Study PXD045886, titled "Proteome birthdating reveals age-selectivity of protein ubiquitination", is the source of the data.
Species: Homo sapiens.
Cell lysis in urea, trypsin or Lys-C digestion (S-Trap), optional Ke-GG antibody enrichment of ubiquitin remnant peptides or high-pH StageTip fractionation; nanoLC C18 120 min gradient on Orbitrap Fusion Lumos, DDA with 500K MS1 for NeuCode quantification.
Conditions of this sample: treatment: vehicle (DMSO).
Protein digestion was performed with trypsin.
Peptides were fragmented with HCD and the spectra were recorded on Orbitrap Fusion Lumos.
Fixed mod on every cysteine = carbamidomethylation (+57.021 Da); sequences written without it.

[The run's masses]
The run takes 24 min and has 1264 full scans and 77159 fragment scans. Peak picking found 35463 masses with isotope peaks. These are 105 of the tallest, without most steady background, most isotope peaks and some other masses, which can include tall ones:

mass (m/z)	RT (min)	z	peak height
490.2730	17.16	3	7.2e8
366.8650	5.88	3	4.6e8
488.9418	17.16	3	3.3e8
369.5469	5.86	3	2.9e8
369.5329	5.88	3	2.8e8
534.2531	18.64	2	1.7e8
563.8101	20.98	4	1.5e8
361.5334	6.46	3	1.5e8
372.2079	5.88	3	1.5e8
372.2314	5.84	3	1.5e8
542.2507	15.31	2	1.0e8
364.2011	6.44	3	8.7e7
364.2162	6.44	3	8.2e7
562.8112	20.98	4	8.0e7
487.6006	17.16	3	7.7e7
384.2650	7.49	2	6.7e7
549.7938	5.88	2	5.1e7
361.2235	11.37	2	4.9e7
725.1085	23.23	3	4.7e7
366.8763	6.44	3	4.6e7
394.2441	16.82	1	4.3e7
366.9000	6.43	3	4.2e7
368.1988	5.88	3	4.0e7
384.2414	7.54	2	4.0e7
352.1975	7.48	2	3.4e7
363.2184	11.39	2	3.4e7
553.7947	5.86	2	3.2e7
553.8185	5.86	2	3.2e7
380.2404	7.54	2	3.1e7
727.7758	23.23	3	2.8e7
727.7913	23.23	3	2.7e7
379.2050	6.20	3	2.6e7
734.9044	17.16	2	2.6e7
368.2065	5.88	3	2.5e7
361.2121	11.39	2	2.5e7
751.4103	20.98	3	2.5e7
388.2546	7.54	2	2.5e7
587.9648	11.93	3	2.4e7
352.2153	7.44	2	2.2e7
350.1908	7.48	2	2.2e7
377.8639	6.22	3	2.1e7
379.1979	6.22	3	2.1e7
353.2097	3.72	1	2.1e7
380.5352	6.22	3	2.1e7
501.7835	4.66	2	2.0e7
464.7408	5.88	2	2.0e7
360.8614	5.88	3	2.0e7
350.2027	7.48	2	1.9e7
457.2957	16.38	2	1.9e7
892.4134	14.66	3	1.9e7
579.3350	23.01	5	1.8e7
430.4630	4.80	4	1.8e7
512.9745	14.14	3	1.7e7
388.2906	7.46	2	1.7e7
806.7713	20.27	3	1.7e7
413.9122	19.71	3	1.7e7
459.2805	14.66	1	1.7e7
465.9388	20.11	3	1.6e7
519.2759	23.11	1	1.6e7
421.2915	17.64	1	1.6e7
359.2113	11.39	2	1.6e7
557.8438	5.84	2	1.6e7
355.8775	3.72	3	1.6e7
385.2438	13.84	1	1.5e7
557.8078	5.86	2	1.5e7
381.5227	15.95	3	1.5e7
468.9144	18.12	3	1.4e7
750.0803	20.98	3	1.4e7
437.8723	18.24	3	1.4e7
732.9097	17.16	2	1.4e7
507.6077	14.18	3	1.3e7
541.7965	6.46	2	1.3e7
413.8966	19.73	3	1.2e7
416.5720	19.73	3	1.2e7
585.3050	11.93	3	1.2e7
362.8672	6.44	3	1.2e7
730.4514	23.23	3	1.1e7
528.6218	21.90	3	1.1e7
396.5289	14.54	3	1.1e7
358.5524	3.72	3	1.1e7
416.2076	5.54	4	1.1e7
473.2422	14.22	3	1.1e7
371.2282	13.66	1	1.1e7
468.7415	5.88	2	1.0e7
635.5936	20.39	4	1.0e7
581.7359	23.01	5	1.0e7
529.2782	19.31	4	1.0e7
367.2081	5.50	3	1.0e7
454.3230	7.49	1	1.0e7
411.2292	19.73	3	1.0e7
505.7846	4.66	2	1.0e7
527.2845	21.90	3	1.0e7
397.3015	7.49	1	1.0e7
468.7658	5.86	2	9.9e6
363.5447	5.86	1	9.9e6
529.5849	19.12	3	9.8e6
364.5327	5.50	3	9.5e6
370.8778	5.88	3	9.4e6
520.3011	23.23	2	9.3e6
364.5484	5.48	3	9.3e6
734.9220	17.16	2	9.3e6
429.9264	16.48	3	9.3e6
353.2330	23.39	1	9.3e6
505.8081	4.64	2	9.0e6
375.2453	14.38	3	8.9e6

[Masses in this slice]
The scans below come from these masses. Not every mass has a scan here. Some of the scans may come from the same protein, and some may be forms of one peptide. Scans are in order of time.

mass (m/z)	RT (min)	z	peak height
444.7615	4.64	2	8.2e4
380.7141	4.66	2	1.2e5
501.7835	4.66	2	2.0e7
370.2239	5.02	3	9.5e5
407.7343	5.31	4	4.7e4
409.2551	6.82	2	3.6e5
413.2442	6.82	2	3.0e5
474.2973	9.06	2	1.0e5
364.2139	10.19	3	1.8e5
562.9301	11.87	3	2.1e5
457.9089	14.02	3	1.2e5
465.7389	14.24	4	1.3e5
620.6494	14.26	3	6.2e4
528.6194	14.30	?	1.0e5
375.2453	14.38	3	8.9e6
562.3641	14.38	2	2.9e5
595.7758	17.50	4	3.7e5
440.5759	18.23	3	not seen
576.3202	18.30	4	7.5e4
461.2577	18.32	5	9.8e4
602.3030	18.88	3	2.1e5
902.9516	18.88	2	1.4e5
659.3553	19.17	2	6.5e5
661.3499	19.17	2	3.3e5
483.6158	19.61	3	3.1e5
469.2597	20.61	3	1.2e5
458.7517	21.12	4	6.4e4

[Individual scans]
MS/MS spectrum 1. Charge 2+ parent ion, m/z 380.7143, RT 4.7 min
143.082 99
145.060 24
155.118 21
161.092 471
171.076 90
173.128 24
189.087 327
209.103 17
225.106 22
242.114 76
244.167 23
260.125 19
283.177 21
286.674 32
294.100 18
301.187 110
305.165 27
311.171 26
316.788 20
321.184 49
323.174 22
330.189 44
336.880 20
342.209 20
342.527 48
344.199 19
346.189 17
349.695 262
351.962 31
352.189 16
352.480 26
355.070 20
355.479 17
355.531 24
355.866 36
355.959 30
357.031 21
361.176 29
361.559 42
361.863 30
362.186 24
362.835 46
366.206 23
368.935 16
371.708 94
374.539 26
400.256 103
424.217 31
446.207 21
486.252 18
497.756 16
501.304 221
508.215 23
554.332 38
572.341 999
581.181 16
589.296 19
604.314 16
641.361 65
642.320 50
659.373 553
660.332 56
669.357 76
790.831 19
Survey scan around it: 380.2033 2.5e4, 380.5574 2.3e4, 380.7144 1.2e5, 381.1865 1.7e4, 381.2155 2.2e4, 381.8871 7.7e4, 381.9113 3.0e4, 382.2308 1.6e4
What each peak is: y6 = 572.341, y7 = 659.373, a2 = 161.092, b2 = 189.087, y5 = 501.304, y3 = 301.187, y4 = 400.256, parent-H2O^2+ = 371.708, b2-H2O = 171.076, b3-H2O = 242.114, y7-H2O = 641.361, y7-H2O^2+ = 321.184, y7^2+ = 330.189, y6-H2O = 554.332, y6^2+ = 286.674, b4 = 361.176, y2 = 244.167, y3-H2O = 283.177, b3 = 260.125
Putative peptide: TSATVGPK (almost certain)

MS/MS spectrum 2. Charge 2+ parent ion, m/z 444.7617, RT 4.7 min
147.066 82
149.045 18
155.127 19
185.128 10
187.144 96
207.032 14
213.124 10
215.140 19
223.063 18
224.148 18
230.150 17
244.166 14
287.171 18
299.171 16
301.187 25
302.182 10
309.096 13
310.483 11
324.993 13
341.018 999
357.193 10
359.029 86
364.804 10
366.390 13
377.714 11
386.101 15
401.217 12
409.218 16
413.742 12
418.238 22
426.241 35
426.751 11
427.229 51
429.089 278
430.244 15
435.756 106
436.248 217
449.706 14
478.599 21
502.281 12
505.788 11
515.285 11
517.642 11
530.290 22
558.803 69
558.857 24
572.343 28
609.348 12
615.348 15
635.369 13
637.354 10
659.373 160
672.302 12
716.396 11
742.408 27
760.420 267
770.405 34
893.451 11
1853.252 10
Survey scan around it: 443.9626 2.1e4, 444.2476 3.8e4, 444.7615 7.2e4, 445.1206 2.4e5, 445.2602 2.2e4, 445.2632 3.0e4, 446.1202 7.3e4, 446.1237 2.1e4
Compared with scan 1, the neutral mass is about 128.09 Da heavier. Recurring here: scan 1's y2, y3, y6 and y7.
What each peak is: y8 = 760.420, parent-NH3^2+ = 436.248, y7 = 659.373, parent-H2O^2+ = 435.756, y6 = 572.343, b8 = 742.408, y3 = 301.187, b2 = 230.150, b3-H2O = 299.171, y2 = 244.166, b2-NH3 = 213.124
Putative peptide: KTSATVGPK (highly likely)

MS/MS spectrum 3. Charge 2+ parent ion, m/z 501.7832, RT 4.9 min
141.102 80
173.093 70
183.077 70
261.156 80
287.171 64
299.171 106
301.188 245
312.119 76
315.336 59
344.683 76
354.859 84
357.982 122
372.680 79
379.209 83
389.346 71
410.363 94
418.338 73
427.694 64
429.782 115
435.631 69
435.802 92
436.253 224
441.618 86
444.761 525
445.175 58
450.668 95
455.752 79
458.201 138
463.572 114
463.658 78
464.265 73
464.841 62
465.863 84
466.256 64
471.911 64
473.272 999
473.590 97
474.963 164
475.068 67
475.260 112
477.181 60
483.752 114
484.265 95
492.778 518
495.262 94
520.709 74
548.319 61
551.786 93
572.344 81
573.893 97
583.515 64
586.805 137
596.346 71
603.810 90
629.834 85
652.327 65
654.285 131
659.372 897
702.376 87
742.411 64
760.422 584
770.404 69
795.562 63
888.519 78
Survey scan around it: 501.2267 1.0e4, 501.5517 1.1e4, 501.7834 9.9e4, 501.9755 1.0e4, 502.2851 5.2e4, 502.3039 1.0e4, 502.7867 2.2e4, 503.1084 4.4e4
Compared with scan 2, this peptide measures about 114.04 Da heavier. Shared peaks include that scan's y3, y6, y7 and y8.
What each peak is: y7 = 659.372, y8 = 760.422, parent-H2O^2+ = 492.778, y3 = 301.188, b6 = 702.376, y6 = 572.344, y8-H2O = 742.411
Putative peptide: K[GG]TSATVGPK (almost certain)

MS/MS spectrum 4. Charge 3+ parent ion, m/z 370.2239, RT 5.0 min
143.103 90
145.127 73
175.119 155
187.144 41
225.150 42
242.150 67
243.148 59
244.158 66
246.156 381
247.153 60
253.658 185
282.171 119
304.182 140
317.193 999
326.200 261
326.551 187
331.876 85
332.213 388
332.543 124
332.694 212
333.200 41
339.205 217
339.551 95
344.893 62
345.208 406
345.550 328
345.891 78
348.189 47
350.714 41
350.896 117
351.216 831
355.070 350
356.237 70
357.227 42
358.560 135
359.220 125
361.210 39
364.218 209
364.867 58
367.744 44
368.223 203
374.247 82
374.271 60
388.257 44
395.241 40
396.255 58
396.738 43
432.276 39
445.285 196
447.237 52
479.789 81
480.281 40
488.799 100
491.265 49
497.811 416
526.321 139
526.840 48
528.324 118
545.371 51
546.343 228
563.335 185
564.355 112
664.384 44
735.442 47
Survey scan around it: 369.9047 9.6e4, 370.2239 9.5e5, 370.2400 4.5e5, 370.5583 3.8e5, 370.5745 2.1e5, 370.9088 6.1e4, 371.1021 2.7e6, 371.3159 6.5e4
What each peak is: no ion series assigned
Putative peptide: none found

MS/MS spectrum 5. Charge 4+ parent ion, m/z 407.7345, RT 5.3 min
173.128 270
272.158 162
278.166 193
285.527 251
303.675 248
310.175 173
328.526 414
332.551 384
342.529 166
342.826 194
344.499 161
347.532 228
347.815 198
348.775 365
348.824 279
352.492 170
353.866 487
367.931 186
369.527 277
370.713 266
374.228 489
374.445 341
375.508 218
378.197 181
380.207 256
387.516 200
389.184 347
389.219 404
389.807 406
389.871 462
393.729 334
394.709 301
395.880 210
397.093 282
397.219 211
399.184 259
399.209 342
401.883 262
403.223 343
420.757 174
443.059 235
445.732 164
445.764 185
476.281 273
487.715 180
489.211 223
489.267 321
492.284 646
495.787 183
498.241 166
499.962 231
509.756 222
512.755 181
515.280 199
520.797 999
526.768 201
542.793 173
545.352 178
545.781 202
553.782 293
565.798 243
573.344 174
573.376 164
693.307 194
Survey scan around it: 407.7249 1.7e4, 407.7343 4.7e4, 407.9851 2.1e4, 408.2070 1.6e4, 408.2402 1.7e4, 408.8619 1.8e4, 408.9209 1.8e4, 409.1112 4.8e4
What each peak is: y10^2+ = 520.797, y9^2+ = 492.284, y9^3+ = 328.526, b5 = 489.267, y5 = 476.281, y10^3+ = 347.532, internal GPK[GG] = 397.219, y6-H2O^2+ = 278.166, internal ATV = 272.158
Putative peptide: KTSATVGPK[GG]APSGGKK (more likely than not); KTSATVGPKAPSGGKK[GG] (less likely)
The doubt is over which residue is modified.

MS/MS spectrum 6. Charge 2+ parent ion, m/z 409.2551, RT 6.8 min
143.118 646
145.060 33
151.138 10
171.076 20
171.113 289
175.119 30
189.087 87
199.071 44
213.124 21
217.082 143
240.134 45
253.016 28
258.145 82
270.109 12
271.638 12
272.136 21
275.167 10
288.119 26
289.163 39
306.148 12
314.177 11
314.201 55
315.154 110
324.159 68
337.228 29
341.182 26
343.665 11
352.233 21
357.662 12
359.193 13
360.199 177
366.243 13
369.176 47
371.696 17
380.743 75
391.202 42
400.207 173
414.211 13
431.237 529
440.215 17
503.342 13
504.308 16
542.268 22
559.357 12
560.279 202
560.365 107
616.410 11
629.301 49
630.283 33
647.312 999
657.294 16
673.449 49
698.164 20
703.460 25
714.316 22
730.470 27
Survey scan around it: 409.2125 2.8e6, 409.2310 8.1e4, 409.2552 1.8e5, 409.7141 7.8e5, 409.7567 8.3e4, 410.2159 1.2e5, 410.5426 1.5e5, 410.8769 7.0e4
What each peak is: y4 = 560.365, b3 = 258.145, y5 = 673.449, b3-H2O = 240.134, b2 = 145.060, y1 = 175.119, y5^2+ = 337.228, y6 = 730.470, b4-H2O = 341.182, b4 = 359.193
Putative peptide: SGITRKR (less likely); SGLK[Label:2H(4)]NYK[Label:2H(4)] (less likely)

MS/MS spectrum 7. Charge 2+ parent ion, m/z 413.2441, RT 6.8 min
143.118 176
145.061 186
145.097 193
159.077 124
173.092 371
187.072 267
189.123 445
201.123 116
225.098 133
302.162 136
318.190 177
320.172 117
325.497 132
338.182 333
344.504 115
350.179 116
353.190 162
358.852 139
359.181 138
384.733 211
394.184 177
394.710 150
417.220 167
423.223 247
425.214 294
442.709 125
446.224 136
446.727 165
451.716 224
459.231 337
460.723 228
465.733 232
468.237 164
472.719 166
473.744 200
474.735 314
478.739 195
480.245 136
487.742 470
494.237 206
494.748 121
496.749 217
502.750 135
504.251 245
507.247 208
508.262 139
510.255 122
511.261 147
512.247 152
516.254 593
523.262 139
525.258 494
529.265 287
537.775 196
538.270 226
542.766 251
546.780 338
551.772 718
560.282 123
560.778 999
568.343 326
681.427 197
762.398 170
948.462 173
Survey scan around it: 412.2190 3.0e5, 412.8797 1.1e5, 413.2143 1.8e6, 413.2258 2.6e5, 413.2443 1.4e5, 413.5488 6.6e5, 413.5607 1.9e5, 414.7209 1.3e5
What each peak is: no ion series assigned
Putative peptide: unknown

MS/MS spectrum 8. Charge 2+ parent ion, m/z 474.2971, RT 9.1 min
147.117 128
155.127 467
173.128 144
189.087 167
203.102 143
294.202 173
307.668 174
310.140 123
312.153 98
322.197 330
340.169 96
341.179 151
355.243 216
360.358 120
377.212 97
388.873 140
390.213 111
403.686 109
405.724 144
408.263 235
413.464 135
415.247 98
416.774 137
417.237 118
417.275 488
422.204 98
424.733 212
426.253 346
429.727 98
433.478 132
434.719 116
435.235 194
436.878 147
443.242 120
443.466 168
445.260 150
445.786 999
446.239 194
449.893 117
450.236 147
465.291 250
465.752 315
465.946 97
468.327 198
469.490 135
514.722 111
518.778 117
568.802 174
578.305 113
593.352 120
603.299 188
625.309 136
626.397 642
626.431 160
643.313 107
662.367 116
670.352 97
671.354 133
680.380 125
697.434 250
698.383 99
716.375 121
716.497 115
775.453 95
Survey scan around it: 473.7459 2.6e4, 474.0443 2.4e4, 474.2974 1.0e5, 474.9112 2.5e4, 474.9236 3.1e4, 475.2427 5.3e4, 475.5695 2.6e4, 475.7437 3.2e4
What each peak is: y9^2+ = 445.786, y6 = 626.397, y1 = 155.127, b4 = 322.197, parent-H2O^2+ = 465.291, y3 = 355.243, y4 = 468.327, a4 = 294.202, b7 = 593.352, b9-H2O = 775.453
Putative peptide: GAGK[Label:13C(6)15N(2)]SALTVK[Label:13C(6)15N(2)] (almost certain)

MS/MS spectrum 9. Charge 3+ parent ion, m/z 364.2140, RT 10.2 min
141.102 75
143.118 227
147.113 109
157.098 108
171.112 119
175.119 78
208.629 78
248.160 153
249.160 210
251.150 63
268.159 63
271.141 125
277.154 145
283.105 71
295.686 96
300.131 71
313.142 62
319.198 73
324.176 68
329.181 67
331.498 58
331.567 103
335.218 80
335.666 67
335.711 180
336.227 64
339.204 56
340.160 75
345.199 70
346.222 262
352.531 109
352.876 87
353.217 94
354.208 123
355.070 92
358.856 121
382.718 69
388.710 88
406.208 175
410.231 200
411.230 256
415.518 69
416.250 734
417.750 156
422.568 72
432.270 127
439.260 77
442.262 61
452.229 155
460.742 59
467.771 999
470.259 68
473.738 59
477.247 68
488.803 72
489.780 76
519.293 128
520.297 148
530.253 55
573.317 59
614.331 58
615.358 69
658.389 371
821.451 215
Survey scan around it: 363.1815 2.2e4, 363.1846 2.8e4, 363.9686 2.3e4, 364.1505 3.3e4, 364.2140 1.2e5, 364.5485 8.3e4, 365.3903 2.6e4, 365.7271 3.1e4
What each peak is: y7^2+ = 467.771, y4 = 416.250, y5 = 658.389, y6^2+ = 411.230, y6 = 821.451, y2 = 248.160, internal IYK[GG] = 519.293, y1 = 147.113, b2 = 157.098, y4^2+ = 208.629, y3 = 319.198
Putative peptide: GVIYK[GG]PATK (almost certain)

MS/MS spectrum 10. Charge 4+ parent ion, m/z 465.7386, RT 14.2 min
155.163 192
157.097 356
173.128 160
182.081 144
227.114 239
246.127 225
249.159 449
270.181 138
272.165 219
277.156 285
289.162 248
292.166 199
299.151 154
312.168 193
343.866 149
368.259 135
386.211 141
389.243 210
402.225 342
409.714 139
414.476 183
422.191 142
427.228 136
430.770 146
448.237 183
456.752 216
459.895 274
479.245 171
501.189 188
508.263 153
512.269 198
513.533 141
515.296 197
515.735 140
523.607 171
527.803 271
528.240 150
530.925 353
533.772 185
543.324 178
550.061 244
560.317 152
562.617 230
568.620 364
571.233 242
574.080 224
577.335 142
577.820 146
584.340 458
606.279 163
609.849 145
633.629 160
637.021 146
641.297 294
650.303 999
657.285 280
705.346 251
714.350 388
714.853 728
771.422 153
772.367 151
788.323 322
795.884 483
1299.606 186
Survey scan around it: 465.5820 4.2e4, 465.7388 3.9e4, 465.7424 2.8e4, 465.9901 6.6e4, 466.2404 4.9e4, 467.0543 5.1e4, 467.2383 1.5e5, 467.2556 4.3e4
What each peak is: y11^2+ = 650.303, y13^2+ = 795.884, y12^2+ = 714.350, y14^3+ = 568.620, b2 = 157.097, y13^3+ = 530.925, y7 = 788.323, y11-H2O^2+ = 641.297, y6 = 657.285, b9-H2O^2+ = 527.803, y12-H2O^2+ = 705.346, y2 = 227.114, b5-H2O^2+ = 272.165, y11 = 1299.606, b5-H2O = 543.324, internal PATK[GG]ME = 772.367, y5 = 528.240, y8^2+ = 515.735, b3 = 270.181
Putative peptide: GVIYKPATK[GG]METEAHA (more likely than not); GVIYK[GG]PATKMETEAHA (less likely)
The doubt is over which residue is modified.

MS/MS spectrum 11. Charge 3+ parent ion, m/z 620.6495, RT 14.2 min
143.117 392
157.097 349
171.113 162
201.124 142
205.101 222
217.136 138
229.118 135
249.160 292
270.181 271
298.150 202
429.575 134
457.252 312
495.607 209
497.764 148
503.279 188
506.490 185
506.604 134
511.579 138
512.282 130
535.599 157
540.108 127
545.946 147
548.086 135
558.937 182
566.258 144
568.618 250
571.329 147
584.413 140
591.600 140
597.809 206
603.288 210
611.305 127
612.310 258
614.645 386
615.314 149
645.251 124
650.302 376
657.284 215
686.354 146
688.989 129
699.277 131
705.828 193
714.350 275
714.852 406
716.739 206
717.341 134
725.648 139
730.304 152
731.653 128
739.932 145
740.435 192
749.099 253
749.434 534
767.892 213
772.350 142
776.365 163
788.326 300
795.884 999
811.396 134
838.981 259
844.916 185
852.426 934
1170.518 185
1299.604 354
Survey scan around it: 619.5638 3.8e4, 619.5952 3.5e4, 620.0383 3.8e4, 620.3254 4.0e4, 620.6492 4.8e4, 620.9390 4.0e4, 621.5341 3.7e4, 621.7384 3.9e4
Relative to scan 9, the neutral mass is about 769.31 Da heavier. The peaks in common include that scan's b2. Shifted by that mass, divided by the ion's charge: scan 9's y6^2+ to 795.884 (y13^2+ here), y7^2+ to 852.426 (y14^2+ here).
What each peak is: y13^2+ = 795.884, y14^2+ = 852.426, y12^2+ isotope = 714.852, parent-H2O^3+ = 614.645, y11^2+ = 650.302, y11 = 1299.604, b2 = 157.097, y7 = 788.326, y12^2+ = 714.350, b3 = 270.181, y14^3+ = 568.618, y6 = 657.284, y3 = 298.150, y9^2+ = 566.258, internal PATK[GG] = 512.282
Putative peptide: GVIYKPATK[GG]METEAHA (almost certain)

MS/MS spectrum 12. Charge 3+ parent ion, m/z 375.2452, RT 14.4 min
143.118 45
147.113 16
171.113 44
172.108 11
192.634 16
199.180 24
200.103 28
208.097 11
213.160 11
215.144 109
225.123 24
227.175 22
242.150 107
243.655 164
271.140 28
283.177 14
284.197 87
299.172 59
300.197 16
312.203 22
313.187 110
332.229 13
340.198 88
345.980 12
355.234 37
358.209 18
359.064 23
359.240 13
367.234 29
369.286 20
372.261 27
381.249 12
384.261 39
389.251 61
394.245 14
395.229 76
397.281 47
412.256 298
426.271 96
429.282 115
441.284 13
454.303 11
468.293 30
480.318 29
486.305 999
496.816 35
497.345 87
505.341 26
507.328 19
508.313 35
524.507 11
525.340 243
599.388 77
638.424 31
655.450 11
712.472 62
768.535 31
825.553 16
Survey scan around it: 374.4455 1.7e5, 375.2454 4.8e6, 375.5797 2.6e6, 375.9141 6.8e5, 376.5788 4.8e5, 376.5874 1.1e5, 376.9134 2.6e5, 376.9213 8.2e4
What each peak is: y3 = 486.305, b4 = 412.256, b5 = 525.340, y3^2+ = 243.655, b3 = 313.187, b2 = 242.150, internal PK[GG] = 340.198, a5 = 497.345, internal AVL = 284.197, y4 = 599.388, b4-NH3 = 395.229, y5 = 712.472, y2 = 389.251, internal QAV = 299.172, internal AVLL = 397.281, internal AV-CO = 143.118, internal AV = 171.113, a4 = 384.261, b5-NH3 = 508.313, b6 = 638.424, y3-H2O = 468.293, internal QA = 200.103, internal LL-CO = 199.180, b2-NH3 = 225.123, internal PK[GG]-CO = 312.203, internal LL = 227.175, b5-H2O = 507.328, y1 = 147.113, y4^2+ = 300.197, b4-H2O = 394.245, internal VL = 213.160, internal QA-CO = 172.108
Putative peptide: IQAVLLPK[GG]K (highly likely)

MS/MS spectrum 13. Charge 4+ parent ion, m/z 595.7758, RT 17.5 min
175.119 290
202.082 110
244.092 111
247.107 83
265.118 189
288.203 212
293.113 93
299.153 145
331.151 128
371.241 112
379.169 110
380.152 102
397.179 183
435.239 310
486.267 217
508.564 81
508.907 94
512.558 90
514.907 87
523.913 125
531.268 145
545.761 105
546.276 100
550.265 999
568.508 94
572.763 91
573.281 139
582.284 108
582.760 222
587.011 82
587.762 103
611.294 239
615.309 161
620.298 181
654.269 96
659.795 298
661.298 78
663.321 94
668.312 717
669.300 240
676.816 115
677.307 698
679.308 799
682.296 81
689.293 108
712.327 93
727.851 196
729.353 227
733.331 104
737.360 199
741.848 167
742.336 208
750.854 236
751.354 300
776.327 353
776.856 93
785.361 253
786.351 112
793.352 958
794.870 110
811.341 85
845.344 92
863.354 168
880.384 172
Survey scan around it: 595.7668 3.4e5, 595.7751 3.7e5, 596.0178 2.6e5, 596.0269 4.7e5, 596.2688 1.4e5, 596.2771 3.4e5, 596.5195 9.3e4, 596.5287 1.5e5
What each peak is: no ion series assigned
Putative peptide: unknown

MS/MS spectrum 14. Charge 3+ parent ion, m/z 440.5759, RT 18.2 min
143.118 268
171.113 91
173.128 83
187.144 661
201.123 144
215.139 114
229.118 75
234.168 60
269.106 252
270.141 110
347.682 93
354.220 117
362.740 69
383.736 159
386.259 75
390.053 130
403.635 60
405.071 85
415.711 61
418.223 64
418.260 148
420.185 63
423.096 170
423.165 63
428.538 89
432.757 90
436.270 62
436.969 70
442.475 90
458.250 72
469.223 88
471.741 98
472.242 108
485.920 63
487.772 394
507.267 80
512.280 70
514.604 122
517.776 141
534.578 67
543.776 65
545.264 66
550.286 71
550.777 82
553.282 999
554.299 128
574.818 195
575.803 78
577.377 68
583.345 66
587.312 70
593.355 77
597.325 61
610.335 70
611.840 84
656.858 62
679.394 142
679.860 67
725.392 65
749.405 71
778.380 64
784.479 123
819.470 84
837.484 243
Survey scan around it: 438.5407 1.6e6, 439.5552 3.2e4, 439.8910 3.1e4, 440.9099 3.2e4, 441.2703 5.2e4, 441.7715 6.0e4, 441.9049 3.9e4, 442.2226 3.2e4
What each peak is: a2 = 187.144, y8^2+ = 487.772, y7 = 837.484, b2 = 215.139, y7-H2O = 819.470, y5 = 593.355
Putative peptide: TIMHLMINNTK[Label:2H(4)] (about even)

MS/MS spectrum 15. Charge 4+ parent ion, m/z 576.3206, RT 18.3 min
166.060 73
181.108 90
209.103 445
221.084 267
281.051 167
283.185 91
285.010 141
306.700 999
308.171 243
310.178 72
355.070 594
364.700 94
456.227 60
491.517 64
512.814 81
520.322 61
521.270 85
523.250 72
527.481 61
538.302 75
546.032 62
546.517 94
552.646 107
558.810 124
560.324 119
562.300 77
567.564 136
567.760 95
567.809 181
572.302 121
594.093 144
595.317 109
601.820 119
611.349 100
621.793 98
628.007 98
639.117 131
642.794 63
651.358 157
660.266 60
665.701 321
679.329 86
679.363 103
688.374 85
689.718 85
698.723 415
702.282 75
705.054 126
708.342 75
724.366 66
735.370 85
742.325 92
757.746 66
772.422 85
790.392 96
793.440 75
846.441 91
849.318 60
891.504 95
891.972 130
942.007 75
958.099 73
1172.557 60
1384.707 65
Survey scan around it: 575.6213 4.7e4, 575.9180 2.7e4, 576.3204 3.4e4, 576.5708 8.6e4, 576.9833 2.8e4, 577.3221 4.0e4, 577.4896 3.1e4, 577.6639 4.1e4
What each peak is: y5^2+ = 306.700, b2 = 209.103, y19^3+ = 698.723, y18^3+ = 665.701, b3 = 308.171, b6 = 651.358, y16^2+ = 891.972, b13-H2O^2+ = 679.363, y17^3+ = 628.007, a2 = 181.108, b8 = 793.440, b5 = 520.322
Putative peptide: AHVIVMAATNRPNSIDPALRR (highly likely)

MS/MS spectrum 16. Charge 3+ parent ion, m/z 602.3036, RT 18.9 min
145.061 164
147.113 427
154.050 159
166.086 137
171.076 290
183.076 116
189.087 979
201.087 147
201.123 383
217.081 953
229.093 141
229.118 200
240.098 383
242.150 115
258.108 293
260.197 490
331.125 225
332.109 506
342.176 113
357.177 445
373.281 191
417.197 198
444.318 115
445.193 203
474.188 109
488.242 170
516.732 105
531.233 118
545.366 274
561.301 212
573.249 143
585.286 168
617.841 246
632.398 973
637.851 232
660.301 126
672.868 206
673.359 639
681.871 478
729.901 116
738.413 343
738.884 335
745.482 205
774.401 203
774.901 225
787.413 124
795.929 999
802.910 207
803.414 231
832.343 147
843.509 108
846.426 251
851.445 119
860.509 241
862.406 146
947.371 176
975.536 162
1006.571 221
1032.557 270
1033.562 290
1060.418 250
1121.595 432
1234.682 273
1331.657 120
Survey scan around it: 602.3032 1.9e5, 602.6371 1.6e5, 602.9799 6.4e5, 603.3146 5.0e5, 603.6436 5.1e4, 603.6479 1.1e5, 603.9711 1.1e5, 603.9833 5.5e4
What each peak is: y6 = 632.398, y2 = 260.197, y1 = 147.113, b3-H2O = 240.098, y13^2+ = 738.884, b3 = 258.108, y10 isotope = 1033.562, y5 = 545.366, y10 = 1032.557, y16^2+ = 846.426, b10 = 1060.418, y8 = 860.509, y11^2+ = 637.851, y15^2+ isotope = 803.414, internal SGAD = 331.125, y14^2+ isotope = 774.901, y15^2+ = 802.910, y7 = 745.482, y14^2+ = 774.401, internal DLST = 417.197, y3 = 373.281, y9 = 975.536, b2 = 201.087, b2-H2O = 183.076, y4 = 444.318
Putative peptide: [Acetyl]-ASGADSK[GG]GDDLSTAILK (almost certain)

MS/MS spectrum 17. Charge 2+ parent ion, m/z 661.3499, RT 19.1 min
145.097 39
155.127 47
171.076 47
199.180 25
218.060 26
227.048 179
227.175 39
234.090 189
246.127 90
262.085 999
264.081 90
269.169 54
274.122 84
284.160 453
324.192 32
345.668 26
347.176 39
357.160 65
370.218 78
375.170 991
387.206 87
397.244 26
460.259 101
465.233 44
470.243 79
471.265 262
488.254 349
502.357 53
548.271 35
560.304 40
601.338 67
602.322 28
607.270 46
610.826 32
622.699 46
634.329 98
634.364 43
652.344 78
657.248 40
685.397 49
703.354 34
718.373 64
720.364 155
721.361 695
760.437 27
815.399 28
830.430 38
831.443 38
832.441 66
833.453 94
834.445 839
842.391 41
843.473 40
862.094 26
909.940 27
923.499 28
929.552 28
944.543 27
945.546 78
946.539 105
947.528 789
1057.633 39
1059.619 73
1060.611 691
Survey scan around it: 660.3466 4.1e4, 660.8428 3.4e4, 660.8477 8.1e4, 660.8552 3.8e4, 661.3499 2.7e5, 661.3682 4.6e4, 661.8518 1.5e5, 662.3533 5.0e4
What each peak is: b2 = 262.085, b3 = 375.170, y7 = 834.445, y8 = 947.528, y6 = 721.361, y9 = 1060.611, b4 = 488.254, y4 = 471.265, a2 = 234.090, a4 = 460.259, y5 = 634.329, internal CL-CO = 246.127, internal CLL = 387.206, internal CL = 274.122, b4-H2O = 470.243, y3 = 370.218, parent-H2O^2+ = 652.344, b5 = 601.338, b3-H2O = 357.160, y2 = 269.169, y1 = 155.127, internal ISYT = 465.233, a3 = 347.176, internal LL = 227.175, y6-H2O = 703.354, y10^2+ = 610.826, internal LL-CO = 199.180
Putative peptide: TCLLISYTTNK[Label:13C(6)15N(2)] (almost certain)

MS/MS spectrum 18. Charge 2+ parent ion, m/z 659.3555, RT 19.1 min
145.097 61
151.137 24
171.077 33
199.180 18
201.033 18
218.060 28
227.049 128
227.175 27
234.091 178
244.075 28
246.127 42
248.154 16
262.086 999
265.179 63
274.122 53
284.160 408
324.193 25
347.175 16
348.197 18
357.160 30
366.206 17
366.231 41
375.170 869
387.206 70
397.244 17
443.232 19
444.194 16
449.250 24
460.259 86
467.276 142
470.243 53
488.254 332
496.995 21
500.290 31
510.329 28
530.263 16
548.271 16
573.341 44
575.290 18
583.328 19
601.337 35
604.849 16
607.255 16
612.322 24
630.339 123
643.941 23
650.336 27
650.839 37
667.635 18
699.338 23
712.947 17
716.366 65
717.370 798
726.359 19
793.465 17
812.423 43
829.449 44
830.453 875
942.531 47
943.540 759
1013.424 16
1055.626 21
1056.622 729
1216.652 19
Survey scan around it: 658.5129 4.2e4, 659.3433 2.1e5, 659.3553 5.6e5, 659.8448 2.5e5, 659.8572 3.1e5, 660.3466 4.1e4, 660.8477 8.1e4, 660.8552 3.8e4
Compared with scan 17, the neutral mass is about 3.99 Da lighter. The peaks in common include scan 17's b2, b3, b4 and b5. Shifted by that mass: scan 17's y1 to 151.137, y2 to 265.179, y3 to 366.231, y4 to 467.276, y5 to 630.339.
What each peak is: b2 = 262.086, y7 = 830.453, b3 = 375.170, y6 = 717.370, y8 = 943.540, y9 = 1056.622, b4 = 488.254, a2 = 234.091, y4 = 467.276, y5 = 630.339, a4 = 460.259, internal CLL = 387.206, y2 = 265.179, b4-H2O = 470.243, internal CL = 274.122, a5 = 573.341, internal CL-CO = 246.127, y3 = 366.231, parent-NH3^2+ = 650.839, b5 = 601.337, internal CLLI = 500.290, b3-H2O = 357.160, b2-H2O = 244.075, internal LL = 227.175, y1 = 151.137, y10 = 1216.652, b5-H2O = 583.328, internal LL-CO = 199.180, a3 = 347.175, y2-NH3 = 248.154
Putative peptide: TCLLISYTTNK[Label:2H(4)] (almost certain)

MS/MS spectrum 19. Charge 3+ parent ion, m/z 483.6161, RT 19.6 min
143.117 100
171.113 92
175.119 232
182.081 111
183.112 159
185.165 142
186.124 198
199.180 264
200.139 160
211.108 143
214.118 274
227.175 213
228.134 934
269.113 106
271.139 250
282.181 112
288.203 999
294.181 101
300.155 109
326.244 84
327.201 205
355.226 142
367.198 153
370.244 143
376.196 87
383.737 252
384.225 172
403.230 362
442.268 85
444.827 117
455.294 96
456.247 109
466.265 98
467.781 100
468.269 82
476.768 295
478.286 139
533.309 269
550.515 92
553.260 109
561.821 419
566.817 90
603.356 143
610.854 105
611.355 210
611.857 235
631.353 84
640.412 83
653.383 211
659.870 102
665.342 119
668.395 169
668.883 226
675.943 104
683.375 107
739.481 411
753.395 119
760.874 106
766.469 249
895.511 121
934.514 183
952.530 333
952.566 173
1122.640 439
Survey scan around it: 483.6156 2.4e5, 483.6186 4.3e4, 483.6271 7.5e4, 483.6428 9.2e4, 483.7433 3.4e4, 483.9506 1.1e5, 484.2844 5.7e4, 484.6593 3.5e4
What each peak is: no ion series assigned
Putative peptide: unassigned

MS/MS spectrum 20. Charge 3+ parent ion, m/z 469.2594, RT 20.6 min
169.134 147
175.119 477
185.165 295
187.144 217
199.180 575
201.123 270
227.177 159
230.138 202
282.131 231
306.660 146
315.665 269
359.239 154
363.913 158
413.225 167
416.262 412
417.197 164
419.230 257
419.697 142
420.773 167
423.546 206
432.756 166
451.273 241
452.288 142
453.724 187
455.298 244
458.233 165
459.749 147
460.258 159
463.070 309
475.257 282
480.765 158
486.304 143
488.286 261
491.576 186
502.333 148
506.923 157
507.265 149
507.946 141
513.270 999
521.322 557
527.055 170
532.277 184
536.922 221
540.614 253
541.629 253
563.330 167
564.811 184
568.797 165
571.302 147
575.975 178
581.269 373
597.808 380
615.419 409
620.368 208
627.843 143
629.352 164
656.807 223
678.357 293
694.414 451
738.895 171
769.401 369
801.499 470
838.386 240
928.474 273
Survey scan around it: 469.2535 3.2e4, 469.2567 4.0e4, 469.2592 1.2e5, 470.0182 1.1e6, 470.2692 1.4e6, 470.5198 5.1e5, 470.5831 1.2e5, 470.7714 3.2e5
What each peak is: y1 = 175.119, y4 = 416.262, a2 = 185.165, y6 = 678.357, b3 = 455.298, y7 = 838.386, y5 = 563.330, y3 = 359.239, y7^2+ = 419.697
Putative peptide: IVK[GG]ICDFGLAR (about even); LVK[GG]ICDFGLAR (about even)
I/L variants: identical fragment masses.

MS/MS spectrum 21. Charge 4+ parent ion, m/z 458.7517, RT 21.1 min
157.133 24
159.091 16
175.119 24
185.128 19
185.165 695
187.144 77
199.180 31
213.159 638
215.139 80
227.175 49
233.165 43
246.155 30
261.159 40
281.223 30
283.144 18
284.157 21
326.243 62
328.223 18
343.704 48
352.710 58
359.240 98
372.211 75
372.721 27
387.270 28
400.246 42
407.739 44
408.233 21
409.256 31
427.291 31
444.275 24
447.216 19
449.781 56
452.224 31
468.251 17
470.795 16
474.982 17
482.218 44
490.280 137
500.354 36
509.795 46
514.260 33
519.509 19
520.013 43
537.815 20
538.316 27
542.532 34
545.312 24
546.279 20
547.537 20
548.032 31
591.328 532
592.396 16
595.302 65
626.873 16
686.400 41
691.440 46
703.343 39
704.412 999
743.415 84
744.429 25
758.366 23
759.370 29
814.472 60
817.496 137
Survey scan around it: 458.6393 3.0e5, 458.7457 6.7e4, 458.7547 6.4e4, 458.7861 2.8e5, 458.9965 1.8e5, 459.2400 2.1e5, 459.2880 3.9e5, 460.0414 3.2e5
What each peak is: no ion series assigned
Putative peptide: unidentified

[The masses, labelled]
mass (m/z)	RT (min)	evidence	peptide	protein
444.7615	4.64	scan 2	KTSATVGPK	H2AX
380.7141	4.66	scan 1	TSATVGPK	H2AX
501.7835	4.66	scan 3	K[GG]TSATVGPK	H2AX
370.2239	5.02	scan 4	no label	-
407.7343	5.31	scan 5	KTSATVGPK[GG]APSGGKK (site uncertain)	H2AX
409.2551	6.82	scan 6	SGITRKR (only a guess)	-
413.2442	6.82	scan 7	no label	-
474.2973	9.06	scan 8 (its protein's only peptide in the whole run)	GAGK[Label:13C(6)15N(2)]SALTVK[Label:13C(6)15N(2)]	RASL12 (rests on one peptide)
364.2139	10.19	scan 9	GVIYK[GG]PATK	CA12
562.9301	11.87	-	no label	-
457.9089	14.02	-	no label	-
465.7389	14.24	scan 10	GVIYKPATK[GG]METEAHA (site uncertain)	CA12
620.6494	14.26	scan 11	GVIYKPATK[GG]METEAHA	CA12
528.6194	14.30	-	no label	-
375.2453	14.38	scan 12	IQAVLLPK[GG]K	H2AX (or a close relative)
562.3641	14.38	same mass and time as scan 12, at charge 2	IQAVLLPK[GG]K	H2AX (or a close relative)
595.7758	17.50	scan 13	no label	-
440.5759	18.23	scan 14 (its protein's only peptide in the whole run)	TIMHLMINNTK[Label:2H(4)] (only a guess)	DNM2 (or a close relative), if the peptide is right (rests on one peptide)
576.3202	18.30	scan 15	AHVIVMAATNRPNSIDPALRR	VCP
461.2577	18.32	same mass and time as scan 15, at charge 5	AHVIVMAATNRPNSIDPALRR	VCP
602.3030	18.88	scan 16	[Acetyl]-ASGADSK[GG]GDDLSTAILK	VCP
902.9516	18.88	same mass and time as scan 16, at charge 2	[Acetyl]-ASGADSK[GG]GDDLSTAILK	VCP
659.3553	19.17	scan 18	TCLLISYTTNK[Label:2H(4)]	CDC42
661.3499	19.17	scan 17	TCLLISYTTNK[Label:13C(6)15N(2)]	CDC42
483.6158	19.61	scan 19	no label	-
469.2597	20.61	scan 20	IVK[GG]ICDFGLAR (I or L uncertain)	PDGFRA (or a close relative)
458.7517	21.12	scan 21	no label	-

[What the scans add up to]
- Scans 1, 2, 3, 5 and 12: 4 peptides of Histone H2AX (H2AX, P16104). These scans cover residues 112-135 of its 143 residues. 1 of the peptides could also come from a close relative.
- Scans 9, 10 and 11: 2 peptides of Carbonic anhydrase 12 (CA12, O43570). These scans cover residues 339-354 of its 354 residues.
- Scans 15 and 16: 2 peptides of Transitional endoplasmic reticulum ATPase (VCP, P55072). These scans cover residues 2-18 and 339-359 of its 806 residues.